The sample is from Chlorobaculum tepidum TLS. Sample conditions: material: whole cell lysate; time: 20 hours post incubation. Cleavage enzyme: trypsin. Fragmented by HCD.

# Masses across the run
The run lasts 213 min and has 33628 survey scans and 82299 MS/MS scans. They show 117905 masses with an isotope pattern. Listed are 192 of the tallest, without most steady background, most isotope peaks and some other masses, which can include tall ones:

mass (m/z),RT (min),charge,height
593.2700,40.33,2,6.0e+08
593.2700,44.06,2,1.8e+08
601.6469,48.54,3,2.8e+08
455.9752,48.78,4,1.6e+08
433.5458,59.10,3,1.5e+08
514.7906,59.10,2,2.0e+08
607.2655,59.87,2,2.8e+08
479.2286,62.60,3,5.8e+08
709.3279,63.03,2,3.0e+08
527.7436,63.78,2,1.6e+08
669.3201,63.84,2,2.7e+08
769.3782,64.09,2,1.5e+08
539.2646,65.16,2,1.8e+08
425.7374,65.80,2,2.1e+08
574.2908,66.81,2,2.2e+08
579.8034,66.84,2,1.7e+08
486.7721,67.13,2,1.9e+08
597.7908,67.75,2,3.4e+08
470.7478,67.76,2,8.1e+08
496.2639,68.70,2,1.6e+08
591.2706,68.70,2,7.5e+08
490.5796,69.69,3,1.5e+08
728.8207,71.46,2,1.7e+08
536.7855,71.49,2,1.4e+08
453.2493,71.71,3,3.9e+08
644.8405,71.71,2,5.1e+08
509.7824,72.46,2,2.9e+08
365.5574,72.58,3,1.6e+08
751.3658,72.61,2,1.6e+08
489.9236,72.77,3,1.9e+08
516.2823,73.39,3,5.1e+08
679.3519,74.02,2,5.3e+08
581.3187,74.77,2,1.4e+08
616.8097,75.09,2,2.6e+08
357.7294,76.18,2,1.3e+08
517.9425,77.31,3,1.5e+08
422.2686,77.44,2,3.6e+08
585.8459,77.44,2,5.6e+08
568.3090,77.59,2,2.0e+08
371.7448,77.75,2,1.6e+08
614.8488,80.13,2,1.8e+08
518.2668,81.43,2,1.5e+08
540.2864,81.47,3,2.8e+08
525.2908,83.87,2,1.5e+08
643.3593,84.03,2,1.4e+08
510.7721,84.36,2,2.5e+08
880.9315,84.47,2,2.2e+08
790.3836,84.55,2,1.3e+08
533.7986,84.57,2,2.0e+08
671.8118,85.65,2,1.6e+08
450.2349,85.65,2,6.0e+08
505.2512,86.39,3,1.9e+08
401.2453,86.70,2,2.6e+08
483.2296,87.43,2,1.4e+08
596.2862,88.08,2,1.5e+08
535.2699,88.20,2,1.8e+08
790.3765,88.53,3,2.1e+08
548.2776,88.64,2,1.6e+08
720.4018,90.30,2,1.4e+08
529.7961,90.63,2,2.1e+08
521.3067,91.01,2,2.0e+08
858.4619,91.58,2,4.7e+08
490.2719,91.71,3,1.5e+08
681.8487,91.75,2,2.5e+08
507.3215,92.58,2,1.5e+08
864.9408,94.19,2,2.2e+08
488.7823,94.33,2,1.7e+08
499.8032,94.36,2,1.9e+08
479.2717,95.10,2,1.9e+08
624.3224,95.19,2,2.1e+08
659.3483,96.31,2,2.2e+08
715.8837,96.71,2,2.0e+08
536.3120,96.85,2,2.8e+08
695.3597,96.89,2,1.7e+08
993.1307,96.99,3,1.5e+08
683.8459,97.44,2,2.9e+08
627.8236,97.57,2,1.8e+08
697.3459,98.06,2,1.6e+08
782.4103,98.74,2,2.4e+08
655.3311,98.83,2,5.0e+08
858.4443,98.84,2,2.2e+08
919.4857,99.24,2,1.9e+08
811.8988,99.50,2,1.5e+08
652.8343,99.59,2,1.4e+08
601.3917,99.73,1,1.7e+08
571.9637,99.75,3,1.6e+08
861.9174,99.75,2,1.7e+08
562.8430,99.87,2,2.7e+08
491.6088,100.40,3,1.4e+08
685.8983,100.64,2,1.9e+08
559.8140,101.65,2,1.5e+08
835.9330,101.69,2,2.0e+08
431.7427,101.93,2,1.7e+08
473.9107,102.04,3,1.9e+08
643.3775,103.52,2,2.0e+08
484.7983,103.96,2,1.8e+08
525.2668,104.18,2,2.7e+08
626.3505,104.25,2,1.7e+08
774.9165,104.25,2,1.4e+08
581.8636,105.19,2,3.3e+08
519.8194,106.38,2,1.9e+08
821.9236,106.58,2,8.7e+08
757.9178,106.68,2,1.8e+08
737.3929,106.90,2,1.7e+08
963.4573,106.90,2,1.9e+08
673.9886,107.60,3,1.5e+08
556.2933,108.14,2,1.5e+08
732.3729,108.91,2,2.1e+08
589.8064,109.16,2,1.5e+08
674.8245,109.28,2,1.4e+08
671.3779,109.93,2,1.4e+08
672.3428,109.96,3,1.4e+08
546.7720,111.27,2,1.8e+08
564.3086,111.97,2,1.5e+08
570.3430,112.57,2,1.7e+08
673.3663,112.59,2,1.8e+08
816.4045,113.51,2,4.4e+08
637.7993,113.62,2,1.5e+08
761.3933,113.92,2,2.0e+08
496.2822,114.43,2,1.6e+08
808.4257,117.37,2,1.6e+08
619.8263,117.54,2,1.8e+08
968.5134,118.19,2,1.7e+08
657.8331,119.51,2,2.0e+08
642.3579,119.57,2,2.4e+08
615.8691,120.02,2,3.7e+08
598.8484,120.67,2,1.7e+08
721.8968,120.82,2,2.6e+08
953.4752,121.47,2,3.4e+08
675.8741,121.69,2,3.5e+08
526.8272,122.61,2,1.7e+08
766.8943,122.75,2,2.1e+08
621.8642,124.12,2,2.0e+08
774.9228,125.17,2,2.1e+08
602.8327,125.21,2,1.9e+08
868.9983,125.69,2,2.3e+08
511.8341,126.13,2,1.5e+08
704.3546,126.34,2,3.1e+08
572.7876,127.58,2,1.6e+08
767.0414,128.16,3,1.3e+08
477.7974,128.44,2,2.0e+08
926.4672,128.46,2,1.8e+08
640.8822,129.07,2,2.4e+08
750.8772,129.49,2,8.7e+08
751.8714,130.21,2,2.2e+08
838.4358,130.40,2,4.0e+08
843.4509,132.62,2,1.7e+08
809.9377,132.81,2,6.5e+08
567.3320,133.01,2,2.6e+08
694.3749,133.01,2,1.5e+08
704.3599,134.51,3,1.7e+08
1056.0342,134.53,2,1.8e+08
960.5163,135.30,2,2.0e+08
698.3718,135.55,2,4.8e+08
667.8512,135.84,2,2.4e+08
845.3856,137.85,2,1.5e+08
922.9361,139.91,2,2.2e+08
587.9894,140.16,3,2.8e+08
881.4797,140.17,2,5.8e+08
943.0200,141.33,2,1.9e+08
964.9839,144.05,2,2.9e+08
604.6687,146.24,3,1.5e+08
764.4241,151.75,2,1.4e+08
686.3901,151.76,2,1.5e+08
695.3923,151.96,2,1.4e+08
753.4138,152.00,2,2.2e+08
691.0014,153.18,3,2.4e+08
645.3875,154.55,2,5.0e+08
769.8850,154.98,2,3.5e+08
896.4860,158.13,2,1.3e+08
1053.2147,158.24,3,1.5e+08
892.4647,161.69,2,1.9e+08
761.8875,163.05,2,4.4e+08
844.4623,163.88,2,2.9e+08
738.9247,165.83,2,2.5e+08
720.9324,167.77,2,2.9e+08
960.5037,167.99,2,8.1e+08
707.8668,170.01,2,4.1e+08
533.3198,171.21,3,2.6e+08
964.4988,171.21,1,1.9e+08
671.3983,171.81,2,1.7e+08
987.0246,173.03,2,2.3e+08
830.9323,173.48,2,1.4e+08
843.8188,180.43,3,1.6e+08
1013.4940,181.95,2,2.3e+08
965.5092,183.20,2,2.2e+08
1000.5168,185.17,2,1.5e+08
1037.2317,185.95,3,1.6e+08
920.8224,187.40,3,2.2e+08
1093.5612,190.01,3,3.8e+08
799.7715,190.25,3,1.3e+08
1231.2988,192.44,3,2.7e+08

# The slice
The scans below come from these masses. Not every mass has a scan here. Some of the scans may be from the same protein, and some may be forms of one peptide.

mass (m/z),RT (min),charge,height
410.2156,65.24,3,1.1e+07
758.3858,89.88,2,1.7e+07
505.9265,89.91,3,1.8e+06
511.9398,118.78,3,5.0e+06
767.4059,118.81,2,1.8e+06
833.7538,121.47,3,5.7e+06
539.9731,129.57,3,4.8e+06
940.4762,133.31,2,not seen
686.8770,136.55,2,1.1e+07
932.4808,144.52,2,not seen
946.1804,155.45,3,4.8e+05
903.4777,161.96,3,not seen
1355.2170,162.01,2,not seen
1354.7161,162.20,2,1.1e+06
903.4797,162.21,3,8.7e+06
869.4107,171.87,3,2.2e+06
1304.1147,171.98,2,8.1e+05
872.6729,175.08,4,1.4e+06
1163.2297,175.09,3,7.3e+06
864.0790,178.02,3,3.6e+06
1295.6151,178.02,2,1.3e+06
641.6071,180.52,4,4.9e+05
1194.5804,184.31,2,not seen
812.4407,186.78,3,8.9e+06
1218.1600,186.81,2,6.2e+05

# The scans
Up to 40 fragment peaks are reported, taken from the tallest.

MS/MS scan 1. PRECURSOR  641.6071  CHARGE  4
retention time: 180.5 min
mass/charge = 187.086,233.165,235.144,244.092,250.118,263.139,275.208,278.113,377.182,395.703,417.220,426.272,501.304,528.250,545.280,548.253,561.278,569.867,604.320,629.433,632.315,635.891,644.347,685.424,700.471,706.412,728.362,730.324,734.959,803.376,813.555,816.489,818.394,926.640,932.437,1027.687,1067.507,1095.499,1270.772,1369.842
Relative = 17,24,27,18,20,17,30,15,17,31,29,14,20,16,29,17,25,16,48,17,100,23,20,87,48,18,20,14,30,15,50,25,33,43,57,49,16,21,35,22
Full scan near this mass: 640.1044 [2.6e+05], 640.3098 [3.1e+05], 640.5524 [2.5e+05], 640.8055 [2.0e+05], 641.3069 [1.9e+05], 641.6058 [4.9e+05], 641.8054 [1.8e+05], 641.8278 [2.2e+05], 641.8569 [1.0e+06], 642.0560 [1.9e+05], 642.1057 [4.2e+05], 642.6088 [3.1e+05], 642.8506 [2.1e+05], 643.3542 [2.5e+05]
Putative peptide: FREQAWNYVVDQTLLAQLLKK - 99%
Marked peaks:
ion	m/z
int. YV-CO	235.144
int. DQ	244.092
int. NY-CO	250.118
int. YV	263.139
y2	275.208
int. NY	278.113
int. NYV	377.182
int. LLAQ	426.272
b8++	548.253
b4	561.278
y10-NH3++	569.867
a5	604.320
y5	629.433
b5	632.315
y11++	635.891
y12++	685.424
y6	700.471
y13++	734.959
y7	813.555
y14++	816.489
b6	818.394
y8	926.640
b7	932.437
y9	1027.687
a8	1067.507
b8	1095.499
y11	1270.772
y12	1369.842

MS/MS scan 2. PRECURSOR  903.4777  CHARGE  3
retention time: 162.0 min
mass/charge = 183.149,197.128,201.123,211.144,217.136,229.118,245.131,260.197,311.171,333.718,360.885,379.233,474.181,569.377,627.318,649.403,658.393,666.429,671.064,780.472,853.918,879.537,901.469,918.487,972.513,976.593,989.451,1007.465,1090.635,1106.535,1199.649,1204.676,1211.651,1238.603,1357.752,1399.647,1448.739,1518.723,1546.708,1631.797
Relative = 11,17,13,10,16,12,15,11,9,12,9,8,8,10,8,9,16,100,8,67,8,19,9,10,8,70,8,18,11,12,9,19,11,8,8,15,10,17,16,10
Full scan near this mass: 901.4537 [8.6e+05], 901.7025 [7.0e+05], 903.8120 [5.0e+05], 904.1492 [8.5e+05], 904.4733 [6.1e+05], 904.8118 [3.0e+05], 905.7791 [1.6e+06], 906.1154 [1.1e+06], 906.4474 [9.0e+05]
Putative peptide: YGITVTDQEVLDAVNNPVNPPAIIR - 90%
Marked peaks:
ion	m/z
int. PV	197.128
int. TV	201.123
int. EV	229.118
int. NPV	311.171
y6++	333.718
int. PPAI	379.233
int. TDQE	474.181
y5	569.377
y6-NH3	649.403
y6	666.429
y7	780.472
y8	879.537
y9	976.593
b9-H2O	989.451
b9	1007.465
y10	1090.635
b10	1106.535
y11	1204.676
y13-NH3	1357.752

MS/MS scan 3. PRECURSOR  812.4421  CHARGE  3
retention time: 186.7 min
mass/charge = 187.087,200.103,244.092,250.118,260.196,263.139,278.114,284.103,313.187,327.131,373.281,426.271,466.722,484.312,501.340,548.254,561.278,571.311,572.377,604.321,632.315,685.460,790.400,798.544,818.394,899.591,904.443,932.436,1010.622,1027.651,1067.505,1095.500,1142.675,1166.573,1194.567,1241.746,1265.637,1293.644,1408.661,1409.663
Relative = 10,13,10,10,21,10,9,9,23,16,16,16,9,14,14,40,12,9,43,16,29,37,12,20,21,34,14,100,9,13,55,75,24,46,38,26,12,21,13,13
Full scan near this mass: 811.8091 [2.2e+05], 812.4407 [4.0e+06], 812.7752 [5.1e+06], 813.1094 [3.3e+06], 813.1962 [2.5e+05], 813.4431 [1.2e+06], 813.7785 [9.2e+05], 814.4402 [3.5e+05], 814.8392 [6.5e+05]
Against scan 1, this peptide measures about 128.09 Da lighter. The peaks in common include that scan's b4, b5, b6, b7, b8 and b8++. Shifted by that mass: that scan's y5 to 501.340 (y4 here), y6 to 572.377 (y5 here), y7 to 685.460 (y6 here), y8 to 798.544 (y7 here), y9 to 899.591 (y8 here).
Putative peptide: FREQAWNYVVDQTLLAQLLK - 99%
Marked peaks:
ion	m/z
int. QA	200.103
int. DQ	244.092
int. NY-CO	250.118
y2	260.196
int. YV	263.139
int. NY	278.114
int. LAQ	313.187
y3	373.281
int. LLAQ	426.271
b7++	466.722
y4-NH3	484.312
y4	501.340
b8++	548.254
b4	561.278
y5	572.377
a5	604.321
b5	632.315
y6	685.460
a6	790.400
y7	798.544
b6	818.394
y8	899.591
a7	904.443
b7	932.436
y9-NH3	1010.622
y9	1027.651
a8	1067.505
b8	1095.500
y10	1142.675
a9	1166.573
b9	1194.567
y11	1241.746
a10	1265.637
b10	1293.644
b11	1408.661
b11 13C	1409.663

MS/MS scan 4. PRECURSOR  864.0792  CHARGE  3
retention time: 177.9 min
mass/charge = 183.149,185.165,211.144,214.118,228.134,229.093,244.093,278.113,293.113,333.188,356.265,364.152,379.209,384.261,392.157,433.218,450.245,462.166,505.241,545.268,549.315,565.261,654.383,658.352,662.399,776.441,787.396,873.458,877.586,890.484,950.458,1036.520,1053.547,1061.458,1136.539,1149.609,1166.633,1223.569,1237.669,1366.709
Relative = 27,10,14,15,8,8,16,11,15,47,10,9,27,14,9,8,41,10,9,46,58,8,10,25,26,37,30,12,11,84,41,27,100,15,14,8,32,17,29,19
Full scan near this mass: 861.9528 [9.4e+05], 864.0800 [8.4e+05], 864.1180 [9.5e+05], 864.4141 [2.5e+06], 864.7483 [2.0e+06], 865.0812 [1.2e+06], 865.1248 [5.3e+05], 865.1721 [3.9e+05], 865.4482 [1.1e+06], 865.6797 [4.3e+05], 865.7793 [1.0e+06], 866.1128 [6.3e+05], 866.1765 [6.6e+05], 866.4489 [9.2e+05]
Putative peptide: VNGESISMNEYEALYNNIVAGFR - 99%
Marked peaks:
ion	m/z
b2	214.118
int. NI	228.134
int. NN	229.093
int. NE	244.093
int. YN	278.113
int. EY	293.113
int. YEA	364.152
y3	379.209
int. YNN	392.157
y4-NH3	433.218
y4	450.245
int. SMNE	462.166
int. LYNN	505.241
y5	549.315
y6	662.399
y7	776.441
y8-NH3	873.458
y8	890.484
y9-NH3	1036.520
y9	1053.547
b10	1061.458
y10-NH3	1149.609
y10	1166.633
y11	1237.669
y12	1366.709
Probably co-isolated: KVGVPILGLVENM(ox)SWYELPDGTR [z=3] - y3 333.188, b4 384.261, y5 545.268, y6 658.352, y7 787.396, b9 877.586, y8 950.458, y9 1136.539, y10 1223.569

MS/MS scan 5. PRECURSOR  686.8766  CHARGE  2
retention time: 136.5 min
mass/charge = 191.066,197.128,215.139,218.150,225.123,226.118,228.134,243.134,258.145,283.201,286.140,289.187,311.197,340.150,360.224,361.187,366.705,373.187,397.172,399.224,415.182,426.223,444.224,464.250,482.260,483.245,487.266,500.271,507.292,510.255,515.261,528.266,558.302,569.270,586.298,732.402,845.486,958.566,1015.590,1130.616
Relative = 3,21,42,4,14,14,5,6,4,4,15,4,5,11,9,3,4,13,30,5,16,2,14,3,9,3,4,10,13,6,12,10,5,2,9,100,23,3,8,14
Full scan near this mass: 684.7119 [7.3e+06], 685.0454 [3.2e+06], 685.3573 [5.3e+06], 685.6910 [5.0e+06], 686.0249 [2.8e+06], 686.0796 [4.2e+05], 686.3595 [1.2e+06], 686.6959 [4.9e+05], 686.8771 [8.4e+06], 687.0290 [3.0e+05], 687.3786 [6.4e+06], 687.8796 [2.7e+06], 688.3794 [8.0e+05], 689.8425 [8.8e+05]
Putative peptide: EIDGLIPQFAAAK - 99%
Marked peaks:
ion	m/z
a2	215.139
y2	218.150
b2-H2O	225.123
int. PQ	226.118
b2	243.134
int. IDG	286.140
y3	289.187
b3-H2O	340.150
y4	360.224
int. FAAA	361.187
y7++	366.705
int. PQF	373.187
b4-H2O	397.172
int. IDGL	399.224
b4	415.182
int. PQFA	444.224
a5	500.271
y5	507.292
b5-H2O	510.255
int. PQFAA	515.261
b5	528.266
int. PQFAAA	586.298
y7	732.402
y8	845.486
y9	958.566
y10	1015.590
y11	1130.616

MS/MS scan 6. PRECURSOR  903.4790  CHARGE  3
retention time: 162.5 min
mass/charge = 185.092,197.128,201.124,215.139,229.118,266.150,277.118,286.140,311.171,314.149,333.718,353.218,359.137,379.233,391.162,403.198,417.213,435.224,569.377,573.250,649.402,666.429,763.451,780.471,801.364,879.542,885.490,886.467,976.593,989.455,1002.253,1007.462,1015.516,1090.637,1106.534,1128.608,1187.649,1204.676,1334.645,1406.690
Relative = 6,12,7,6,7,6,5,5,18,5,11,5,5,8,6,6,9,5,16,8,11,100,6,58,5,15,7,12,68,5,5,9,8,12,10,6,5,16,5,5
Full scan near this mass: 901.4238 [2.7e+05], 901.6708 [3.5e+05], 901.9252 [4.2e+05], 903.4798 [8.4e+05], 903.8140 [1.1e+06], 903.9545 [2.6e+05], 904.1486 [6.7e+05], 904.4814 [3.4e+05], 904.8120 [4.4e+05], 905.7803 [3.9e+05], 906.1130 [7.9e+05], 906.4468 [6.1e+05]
The same precursor as scan 2. The peaks in common include scan 2's y5, y6, y6++, y7, y8, y9, y10 and y11.
Putative peptide: YGITVTDQEVLDAVNNPVNPPAIIR - 90%
Marked peaks:
ion	m/z
int. PV	197.128
int. TV	201.124
int. IT	215.139
int. EV	229.118
int. PPA	266.150
int. DAV	286.140
int. NPV	311.171
y6++	333.718
int. PPAI	379.233
b4-H2O	417.213
b4	435.224
y5	569.377
y6-NH3	649.402
y6	666.429
y7-NH3	763.451
y7	780.471
y8	879.542
y9	976.593
b9-H2O	989.455
b9	1007.462
y10	1090.637
b10	1106.534
y21-H2O++	1128.608
y11-NH3	1187.649
y11	1204.676
b12	1334.645

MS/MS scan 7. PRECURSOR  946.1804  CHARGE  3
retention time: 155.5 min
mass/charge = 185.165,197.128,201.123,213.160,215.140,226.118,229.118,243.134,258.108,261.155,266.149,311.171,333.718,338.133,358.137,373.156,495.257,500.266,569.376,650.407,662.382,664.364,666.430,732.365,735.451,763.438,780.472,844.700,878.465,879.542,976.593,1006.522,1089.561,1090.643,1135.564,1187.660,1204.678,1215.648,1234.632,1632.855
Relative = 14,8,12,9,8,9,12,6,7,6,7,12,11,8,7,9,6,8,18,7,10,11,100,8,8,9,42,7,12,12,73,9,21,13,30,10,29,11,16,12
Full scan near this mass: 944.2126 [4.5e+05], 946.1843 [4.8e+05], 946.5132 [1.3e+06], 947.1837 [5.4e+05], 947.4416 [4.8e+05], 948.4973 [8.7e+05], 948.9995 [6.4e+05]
Against scan 6, this peptide measures about 128.10 Da heavier. Shared peaks include that scan's y5, y6, y6++, y7, y8, y9, y10 and y11. Shifted by that mass: that scan's b9 to 1135.564 (b10 here), b10 to 1234.632 (b11 here).
Putative peptide: KYGITVTDQEVLDAVNNPVNPPAIIR - 99%
Marked peaks:
ion	m/z
int. VL-CO	185.165
int. PV	197.128
int. TV	201.123
int. VL	213.160
int. IT	215.140
int. EV	229.118
int. QE	258.108
int. PPA	266.149
int. NPV	311.171
y6++	333.718
b9-NH3++	495.257
y5	569.376
b6	662.382
y6	666.430
b7	763.438
y7	780.472
b8	878.465
y8	879.542
y9	976.593
b9	1006.522
y10	1090.643
b10	1135.564
y11-NH3	1187.660
y11	1204.678
b11	1234.632
b15	1632.855

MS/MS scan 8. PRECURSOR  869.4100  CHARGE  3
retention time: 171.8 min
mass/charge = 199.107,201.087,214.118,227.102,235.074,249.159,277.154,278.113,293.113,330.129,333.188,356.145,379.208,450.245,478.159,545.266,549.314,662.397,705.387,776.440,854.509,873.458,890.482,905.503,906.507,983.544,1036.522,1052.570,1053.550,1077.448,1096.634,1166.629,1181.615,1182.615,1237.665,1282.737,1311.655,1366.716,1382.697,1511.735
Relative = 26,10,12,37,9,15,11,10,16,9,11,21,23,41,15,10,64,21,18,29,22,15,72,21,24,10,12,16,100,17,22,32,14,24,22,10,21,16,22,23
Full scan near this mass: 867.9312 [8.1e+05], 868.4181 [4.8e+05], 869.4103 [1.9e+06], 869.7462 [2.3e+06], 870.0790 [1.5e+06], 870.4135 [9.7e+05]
Against scan 4, the neutral mass is about 15.99 Da heavier. Shared peaks include that scan's y5, y6, y7, y8, y9, y10, y11 and y12. Moved by the same mass: scan 4's b10 to 1077.448.
Putative peptide: VNGESISM(ox)NEYEALYNNIVAGFR - 99%
Marked peaks:
ion	m/z
int. EA	201.087
b2	214.118
int. SM(ox)	235.074
int. LY-CO	249.159
int. LY	277.154
int. YN	278.113
int. EY	293.113
y3	379.208
y4	450.245
int. SM(ox)NE	478.159
y5	549.314
y6	662.397
y7	776.440
y8-NH3	873.458
y8	890.482
y9-NH3	1036.522
y9	1053.550
b10	1077.448
y10	1166.629
y11	1237.665
y12	1366.716
Probably co-isolated: LPVM(ox)SVLEPLDAVALR [z=2] - y8 854.509, y9 983.544, y10 1096.634, y12 1282.737

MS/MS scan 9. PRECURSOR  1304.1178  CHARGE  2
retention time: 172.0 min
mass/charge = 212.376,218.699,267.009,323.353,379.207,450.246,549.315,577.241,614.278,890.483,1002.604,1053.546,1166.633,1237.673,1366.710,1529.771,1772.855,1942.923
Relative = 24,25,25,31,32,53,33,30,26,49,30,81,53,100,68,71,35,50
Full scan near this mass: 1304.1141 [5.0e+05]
Putative peptide: VNGESISM(ox)NEYEALYNNIVAGFR picked at isotope +1 - 85%
Marked peaks:
ion	m/z
y3	379.207
y4	450.246
y5	549.315
y8	890.483
y9	1053.546
y10	1166.633
y11	1237.673
y12	1366.710
y13	1529.771
y15	1772.855
y17-CH4SO	1942.923

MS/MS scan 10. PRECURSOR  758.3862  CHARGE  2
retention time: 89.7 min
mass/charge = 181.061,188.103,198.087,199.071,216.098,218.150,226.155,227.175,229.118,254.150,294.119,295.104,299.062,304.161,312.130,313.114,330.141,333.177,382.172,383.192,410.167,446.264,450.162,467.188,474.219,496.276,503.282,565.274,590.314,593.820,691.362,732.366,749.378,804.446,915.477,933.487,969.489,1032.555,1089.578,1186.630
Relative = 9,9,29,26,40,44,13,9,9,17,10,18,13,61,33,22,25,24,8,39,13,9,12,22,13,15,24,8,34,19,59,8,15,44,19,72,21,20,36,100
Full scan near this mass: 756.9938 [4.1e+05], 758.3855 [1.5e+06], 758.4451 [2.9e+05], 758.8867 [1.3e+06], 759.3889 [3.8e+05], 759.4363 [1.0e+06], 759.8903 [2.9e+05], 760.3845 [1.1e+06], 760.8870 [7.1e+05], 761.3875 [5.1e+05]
Putative peptide: QSNPGVEITSGLDAK - 99%
Marked peaks:
ion	m/z
a2	188.103
b2-H2O	198.087
b2-NH3	199.071
b2	216.098
y2	218.150
int. VE	229.118
int. PGV	254.150
b3-H2O	312.130
b3-NH3	313.114
b3	330.141
y3	333.177
int. PGVE	383.192
b4-NH3	410.167
y4	446.264
b5-NH3	467.188
int. PGVEI	496.276
y5	503.282
b6-H2O	565.274
y6	590.314
y12++	593.820
y7	691.362
precursor-H2O++	749.378
y8	804.446
y9-H2O	915.477
y9	933.487
y10	1032.555
y11	1089.578
y12	1186.630

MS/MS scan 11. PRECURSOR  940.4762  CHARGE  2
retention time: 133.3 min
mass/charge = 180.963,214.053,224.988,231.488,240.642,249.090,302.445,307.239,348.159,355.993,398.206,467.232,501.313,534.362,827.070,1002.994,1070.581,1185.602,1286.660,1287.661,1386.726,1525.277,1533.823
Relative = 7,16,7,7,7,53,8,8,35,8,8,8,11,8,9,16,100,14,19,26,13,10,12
Putative peptide: TM(ox)VFVTDPELTEVVQR - 90%
Marked peaks:
ion	m/z
b2	249.090
b3	348.159
y4	501.313
y9	1070.581
y10	1185.602
y11	1286.660
y11 13C	1287.661

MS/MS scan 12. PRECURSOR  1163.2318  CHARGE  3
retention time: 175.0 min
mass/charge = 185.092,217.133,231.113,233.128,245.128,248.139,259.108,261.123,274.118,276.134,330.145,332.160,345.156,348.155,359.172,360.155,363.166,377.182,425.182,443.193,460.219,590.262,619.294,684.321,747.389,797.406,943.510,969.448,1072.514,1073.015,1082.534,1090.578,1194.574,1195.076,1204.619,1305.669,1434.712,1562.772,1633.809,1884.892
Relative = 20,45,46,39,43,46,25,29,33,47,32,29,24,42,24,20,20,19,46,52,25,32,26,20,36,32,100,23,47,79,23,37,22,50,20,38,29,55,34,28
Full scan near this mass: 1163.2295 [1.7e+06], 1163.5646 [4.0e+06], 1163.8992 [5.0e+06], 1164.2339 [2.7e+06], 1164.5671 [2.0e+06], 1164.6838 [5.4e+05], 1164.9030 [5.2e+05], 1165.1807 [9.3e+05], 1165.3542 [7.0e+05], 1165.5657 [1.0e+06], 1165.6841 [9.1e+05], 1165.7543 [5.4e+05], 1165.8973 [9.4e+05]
Putative peptide: QFTTFAGSFIPFPYSYAGAETNFPVKDDEIK - 90%
Marked peaks:
ion	m/z
int. PF-CO	217.133
int. PY-CO	233.128
int. PF	245.128
a2	248.139
b2-NH3	259.108
int. PY	261.123
b2	276.134
int. PYS-H2O	330.145
int. TNF-H2O	345.156
int. PYS	348.155
b3-H2O	359.172
b3-NH3	360.155
int. TNF	363.166
b3	377.182
b4-H2O	460.219
y5	619.294
int. PVKDDE	684.321
y6	747.389
y8	943.510
b9-H2O	969.448
y19++	1072.514
y19++ 13C	1073.015
b10-H2O	1082.534
y9	1090.578
y21++	1194.574
y21++ 13C	1195.076
y10	1204.619
y11	1305.669
y12	1434.712
y14	1562.772
y15	1633.809

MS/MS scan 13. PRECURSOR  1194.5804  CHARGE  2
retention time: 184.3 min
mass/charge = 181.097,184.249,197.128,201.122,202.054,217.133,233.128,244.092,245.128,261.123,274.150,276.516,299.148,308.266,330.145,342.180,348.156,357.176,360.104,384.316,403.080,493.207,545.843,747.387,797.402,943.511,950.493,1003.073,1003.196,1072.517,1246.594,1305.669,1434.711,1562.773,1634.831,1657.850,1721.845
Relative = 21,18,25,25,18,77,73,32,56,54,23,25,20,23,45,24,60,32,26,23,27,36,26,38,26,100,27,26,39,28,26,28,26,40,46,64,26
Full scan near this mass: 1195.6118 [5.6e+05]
Relative to scan 12, the neutral mass is about 1099.53 Da lighter. Shared peaks include scan 12's y6, y8, y11, y12, y14 and y19++.
Putative peptide: PFPYSYAGAETNFPVKDDEIK - 90%
Marked peaks:
ion	m/z
a2	217.133
b2	245.128
int. PYS-H2O	330.145
b3	342.180
int. PYS	348.156
int. DDE	360.104
y6	747.387
y8	943.511
y19++	1072.517
y11	1305.669
y12	1434.711
y14	1562.773

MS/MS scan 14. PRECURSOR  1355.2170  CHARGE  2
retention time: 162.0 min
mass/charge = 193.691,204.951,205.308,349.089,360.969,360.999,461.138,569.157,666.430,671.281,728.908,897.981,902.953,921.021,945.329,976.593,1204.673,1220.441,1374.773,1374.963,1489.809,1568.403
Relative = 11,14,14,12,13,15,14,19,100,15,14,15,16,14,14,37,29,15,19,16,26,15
Putative peptide: YGITVTDQEVLDAVNNPVNPPAIIR picked at isotope +1 - 60%
Marked peaks:
ion	m/z
y6	666.430
y9	976.593
y11	1204.673
y13	1374.773
y14	1489.809

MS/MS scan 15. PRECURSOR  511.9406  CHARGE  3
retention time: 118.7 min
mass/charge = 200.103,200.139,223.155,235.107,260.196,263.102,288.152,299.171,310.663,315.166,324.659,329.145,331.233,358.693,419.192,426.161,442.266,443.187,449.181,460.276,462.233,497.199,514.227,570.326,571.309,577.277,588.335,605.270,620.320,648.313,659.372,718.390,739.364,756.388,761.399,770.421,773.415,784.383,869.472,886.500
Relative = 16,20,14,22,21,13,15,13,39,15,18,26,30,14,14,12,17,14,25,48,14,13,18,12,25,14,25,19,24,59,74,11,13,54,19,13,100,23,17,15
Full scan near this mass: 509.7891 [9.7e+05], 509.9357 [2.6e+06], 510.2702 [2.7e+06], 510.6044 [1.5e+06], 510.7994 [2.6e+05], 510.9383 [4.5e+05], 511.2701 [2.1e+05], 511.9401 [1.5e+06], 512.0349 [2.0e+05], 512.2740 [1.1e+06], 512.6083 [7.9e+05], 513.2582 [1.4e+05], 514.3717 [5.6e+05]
Putative peptide: AKDFWLNAQEAIK - 99%
Marked peaks:
ion	m/z
int. AQ	200.103
b2	200.139
int. DF-CO	235.107
y2	260.196
int. DF	263.102
int. LNA	299.171
b3	315.166
b5++	324.659
int. AQE	329.145
y3	331.233
y4-H2O	442.266
int. NAQE	443.187
int. DFW	449.181
y4	460.276
b4	462.233
y5-H2O	570.326
y5-NH3	571.309
int. KDFW	577.277
y5	588.335
a5	620.320
b5	648.313
y6	659.372
y7-NH3	756.388
b6	761.399
y7	773.415
y8-NH3	869.472
y8	886.500

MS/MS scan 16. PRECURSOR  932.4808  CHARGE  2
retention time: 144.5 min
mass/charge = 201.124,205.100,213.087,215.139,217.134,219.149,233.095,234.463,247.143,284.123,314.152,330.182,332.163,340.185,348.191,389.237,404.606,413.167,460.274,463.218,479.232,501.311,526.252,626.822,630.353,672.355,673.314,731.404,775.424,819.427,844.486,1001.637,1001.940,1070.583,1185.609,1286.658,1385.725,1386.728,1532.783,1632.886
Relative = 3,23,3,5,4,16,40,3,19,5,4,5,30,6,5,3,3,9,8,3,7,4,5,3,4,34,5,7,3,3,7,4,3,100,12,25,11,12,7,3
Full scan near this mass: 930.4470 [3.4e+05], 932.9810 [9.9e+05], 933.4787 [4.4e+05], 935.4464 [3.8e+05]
Relative to scan 11, the neutral mass is about 15.99 Da lighter. Recurring here: that scan's y4, y9, y10 and y11. Shifted by that mass: that scan's b2 to 233.095, b3 to 332.163.
Putative peptide: TMVFVTDPELTEVVQR - 99%
Marked peaks:
ion	m/z
int. VT	201.124
a2	205.100
int. DP	213.087
int. LT	215.139
int. VF-CO	219.149
b2	233.095
int. VF	247.143
b3-H2O	314.152
int. FVT-H2O	330.182
b3	332.163
int. PEL	340.185
int. FVT	348.191
int. FVTD	463.218
b4	479.232
y4	501.311
y5	630.353
y6	731.404
y7	844.486
y9	1070.583
y10	1185.609
y11	1286.658
y12	1385.725
y12 13C	1386.728
y13	1532.783

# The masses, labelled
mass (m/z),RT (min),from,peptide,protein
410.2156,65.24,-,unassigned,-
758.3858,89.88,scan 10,QSNPGVEITSGLDAK,"Peptidyl-prolyl cis-trans isomerase, PpiC-type (Q8KFW7)"
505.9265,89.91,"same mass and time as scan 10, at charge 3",QSNPGVEITSGLDAK,"Peptidyl-prolyl cis-trans isomerase, PpiC-type (Q8KFW7)"
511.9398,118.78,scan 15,AKDFWLNAQEAIK,"Peptidyl-prolyl cis-trans isomerase, PpiC-type (Q8KFW7)"
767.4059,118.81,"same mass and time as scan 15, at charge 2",AKDFWLNAQEAIK,"Peptidyl-prolyl cis-trans isomerase, PpiC-type (Q8KFW7)"
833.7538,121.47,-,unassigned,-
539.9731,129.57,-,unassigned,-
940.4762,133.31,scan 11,TM(ox)VFVTDPELTEVVQR,"Peptidyl-prolyl cis-trans isomerase, PpiC-type (Q8KFW7)"
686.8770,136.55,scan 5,EIDGLIPQFAAAK,"Peptidyl-prolyl cis-trans isomerase, PpiC-type (Q8KFW7)"
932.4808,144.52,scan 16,TMVFVTDPELTEVVQR,"Peptidyl-prolyl cis-trans isomerase, PpiC-type (Q8KFW7)"
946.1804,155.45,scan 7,KYGITVTDQEVLDAVNNPVNPPAIIR,"Peptidyl-prolyl cis-trans isomerase, PpiC-type (Q8KFW7)"
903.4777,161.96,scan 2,YGITVTDQEVLDAVNNPVNPPAIIR,"Peptidyl-prolyl cis-trans isomerase, PpiC-type (Q8KFW7)"
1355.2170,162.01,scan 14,YGITVTDQEVLDAVNNPVNPPAIIR picked at isotope +1 (uncertain),"Peptidyl-prolyl cis-trans isomerase, PpiC-type (Q8KFW7), if the peptide is right"
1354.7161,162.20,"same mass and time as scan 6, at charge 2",YGITVTDQEVLDAVNNPVNPPAIIR,"Peptidyl-prolyl cis-trans isomerase, PpiC-type (Q8KFW7)"
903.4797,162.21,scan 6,YGITVTDQEVLDAVNNPVNPPAIIR,"Peptidyl-prolyl cis-trans isomerase, PpiC-type (Q8KFW7)"
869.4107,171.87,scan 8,VNGESISM(ox)NEYEALYNNIVAGFR,"Peptidyl-prolyl cis-trans isomerase, PpiC-type (Q8KFW7)"
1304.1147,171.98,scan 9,VNGESISM(ox)NEYEALYNNIVAGFR picked at isotope +1,"Peptidyl-prolyl cis-trans isomerase, PpiC-type (Q8KFW7)"
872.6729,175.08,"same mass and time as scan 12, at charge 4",QFTTFAGSFIPFPYSYAGAETNFPVKDDEIK,"Peptidyl-prolyl cis-trans isomerase, PpiC-type (Q8KFW7)"
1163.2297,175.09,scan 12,QFTTFAGSFIPFPYSYAGAETNFPVKDDEIK,"Peptidyl-prolyl cis-trans isomerase, PpiC-type (Q8KFW7)"
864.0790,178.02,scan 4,VNGESISMNEYEALYNNIVAGFR,"Peptidyl-prolyl cis-trans isomerase, PpiC-type (Q8KFW7)"
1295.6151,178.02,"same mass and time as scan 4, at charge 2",VNGESISMNEYEALYNNIVAGFR,"Peptidyl-prolyl cis-trans isomerase, PpiC-type (Q8KFW7)"
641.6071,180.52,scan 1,FREQAWNYVVDQTLLAQLLKK,"Peptidyl-prolyl cis-trans isomerase, PpiC-type (Q8KFW7)"
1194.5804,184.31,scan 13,PFPYSYAGAETNFPVKDDEIK,"Peptidyl-prolyl cis-trans isomerase, PpiC-type (Q8KFW7)"
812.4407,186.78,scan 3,FREQAWNYVVDQTLLAQLLK,"Peptidyl-prolyl cis-trans isomerase, PpiC-type (Q8KFW7)"
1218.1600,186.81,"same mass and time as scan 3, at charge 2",FREQAWNYVVDQTLLAQLLK,"Peptidyl-prolyl cis-trans isomerase, PpiC-type (Q8KFW7)"

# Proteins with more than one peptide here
- Scans 1, 2, 3, 4, 5, 6, 7, 8, 9, 10, 11, 12, 13, 15 and 16: 11 peptides of Peptidyl-prolyl cis-trans isomerase, PpiC-type (CT0203, Q8KFW7). These scans cover residues 47-130, 155-167, 181-227 and 265-277 of its 700 residues. Scan 14 may belong here too.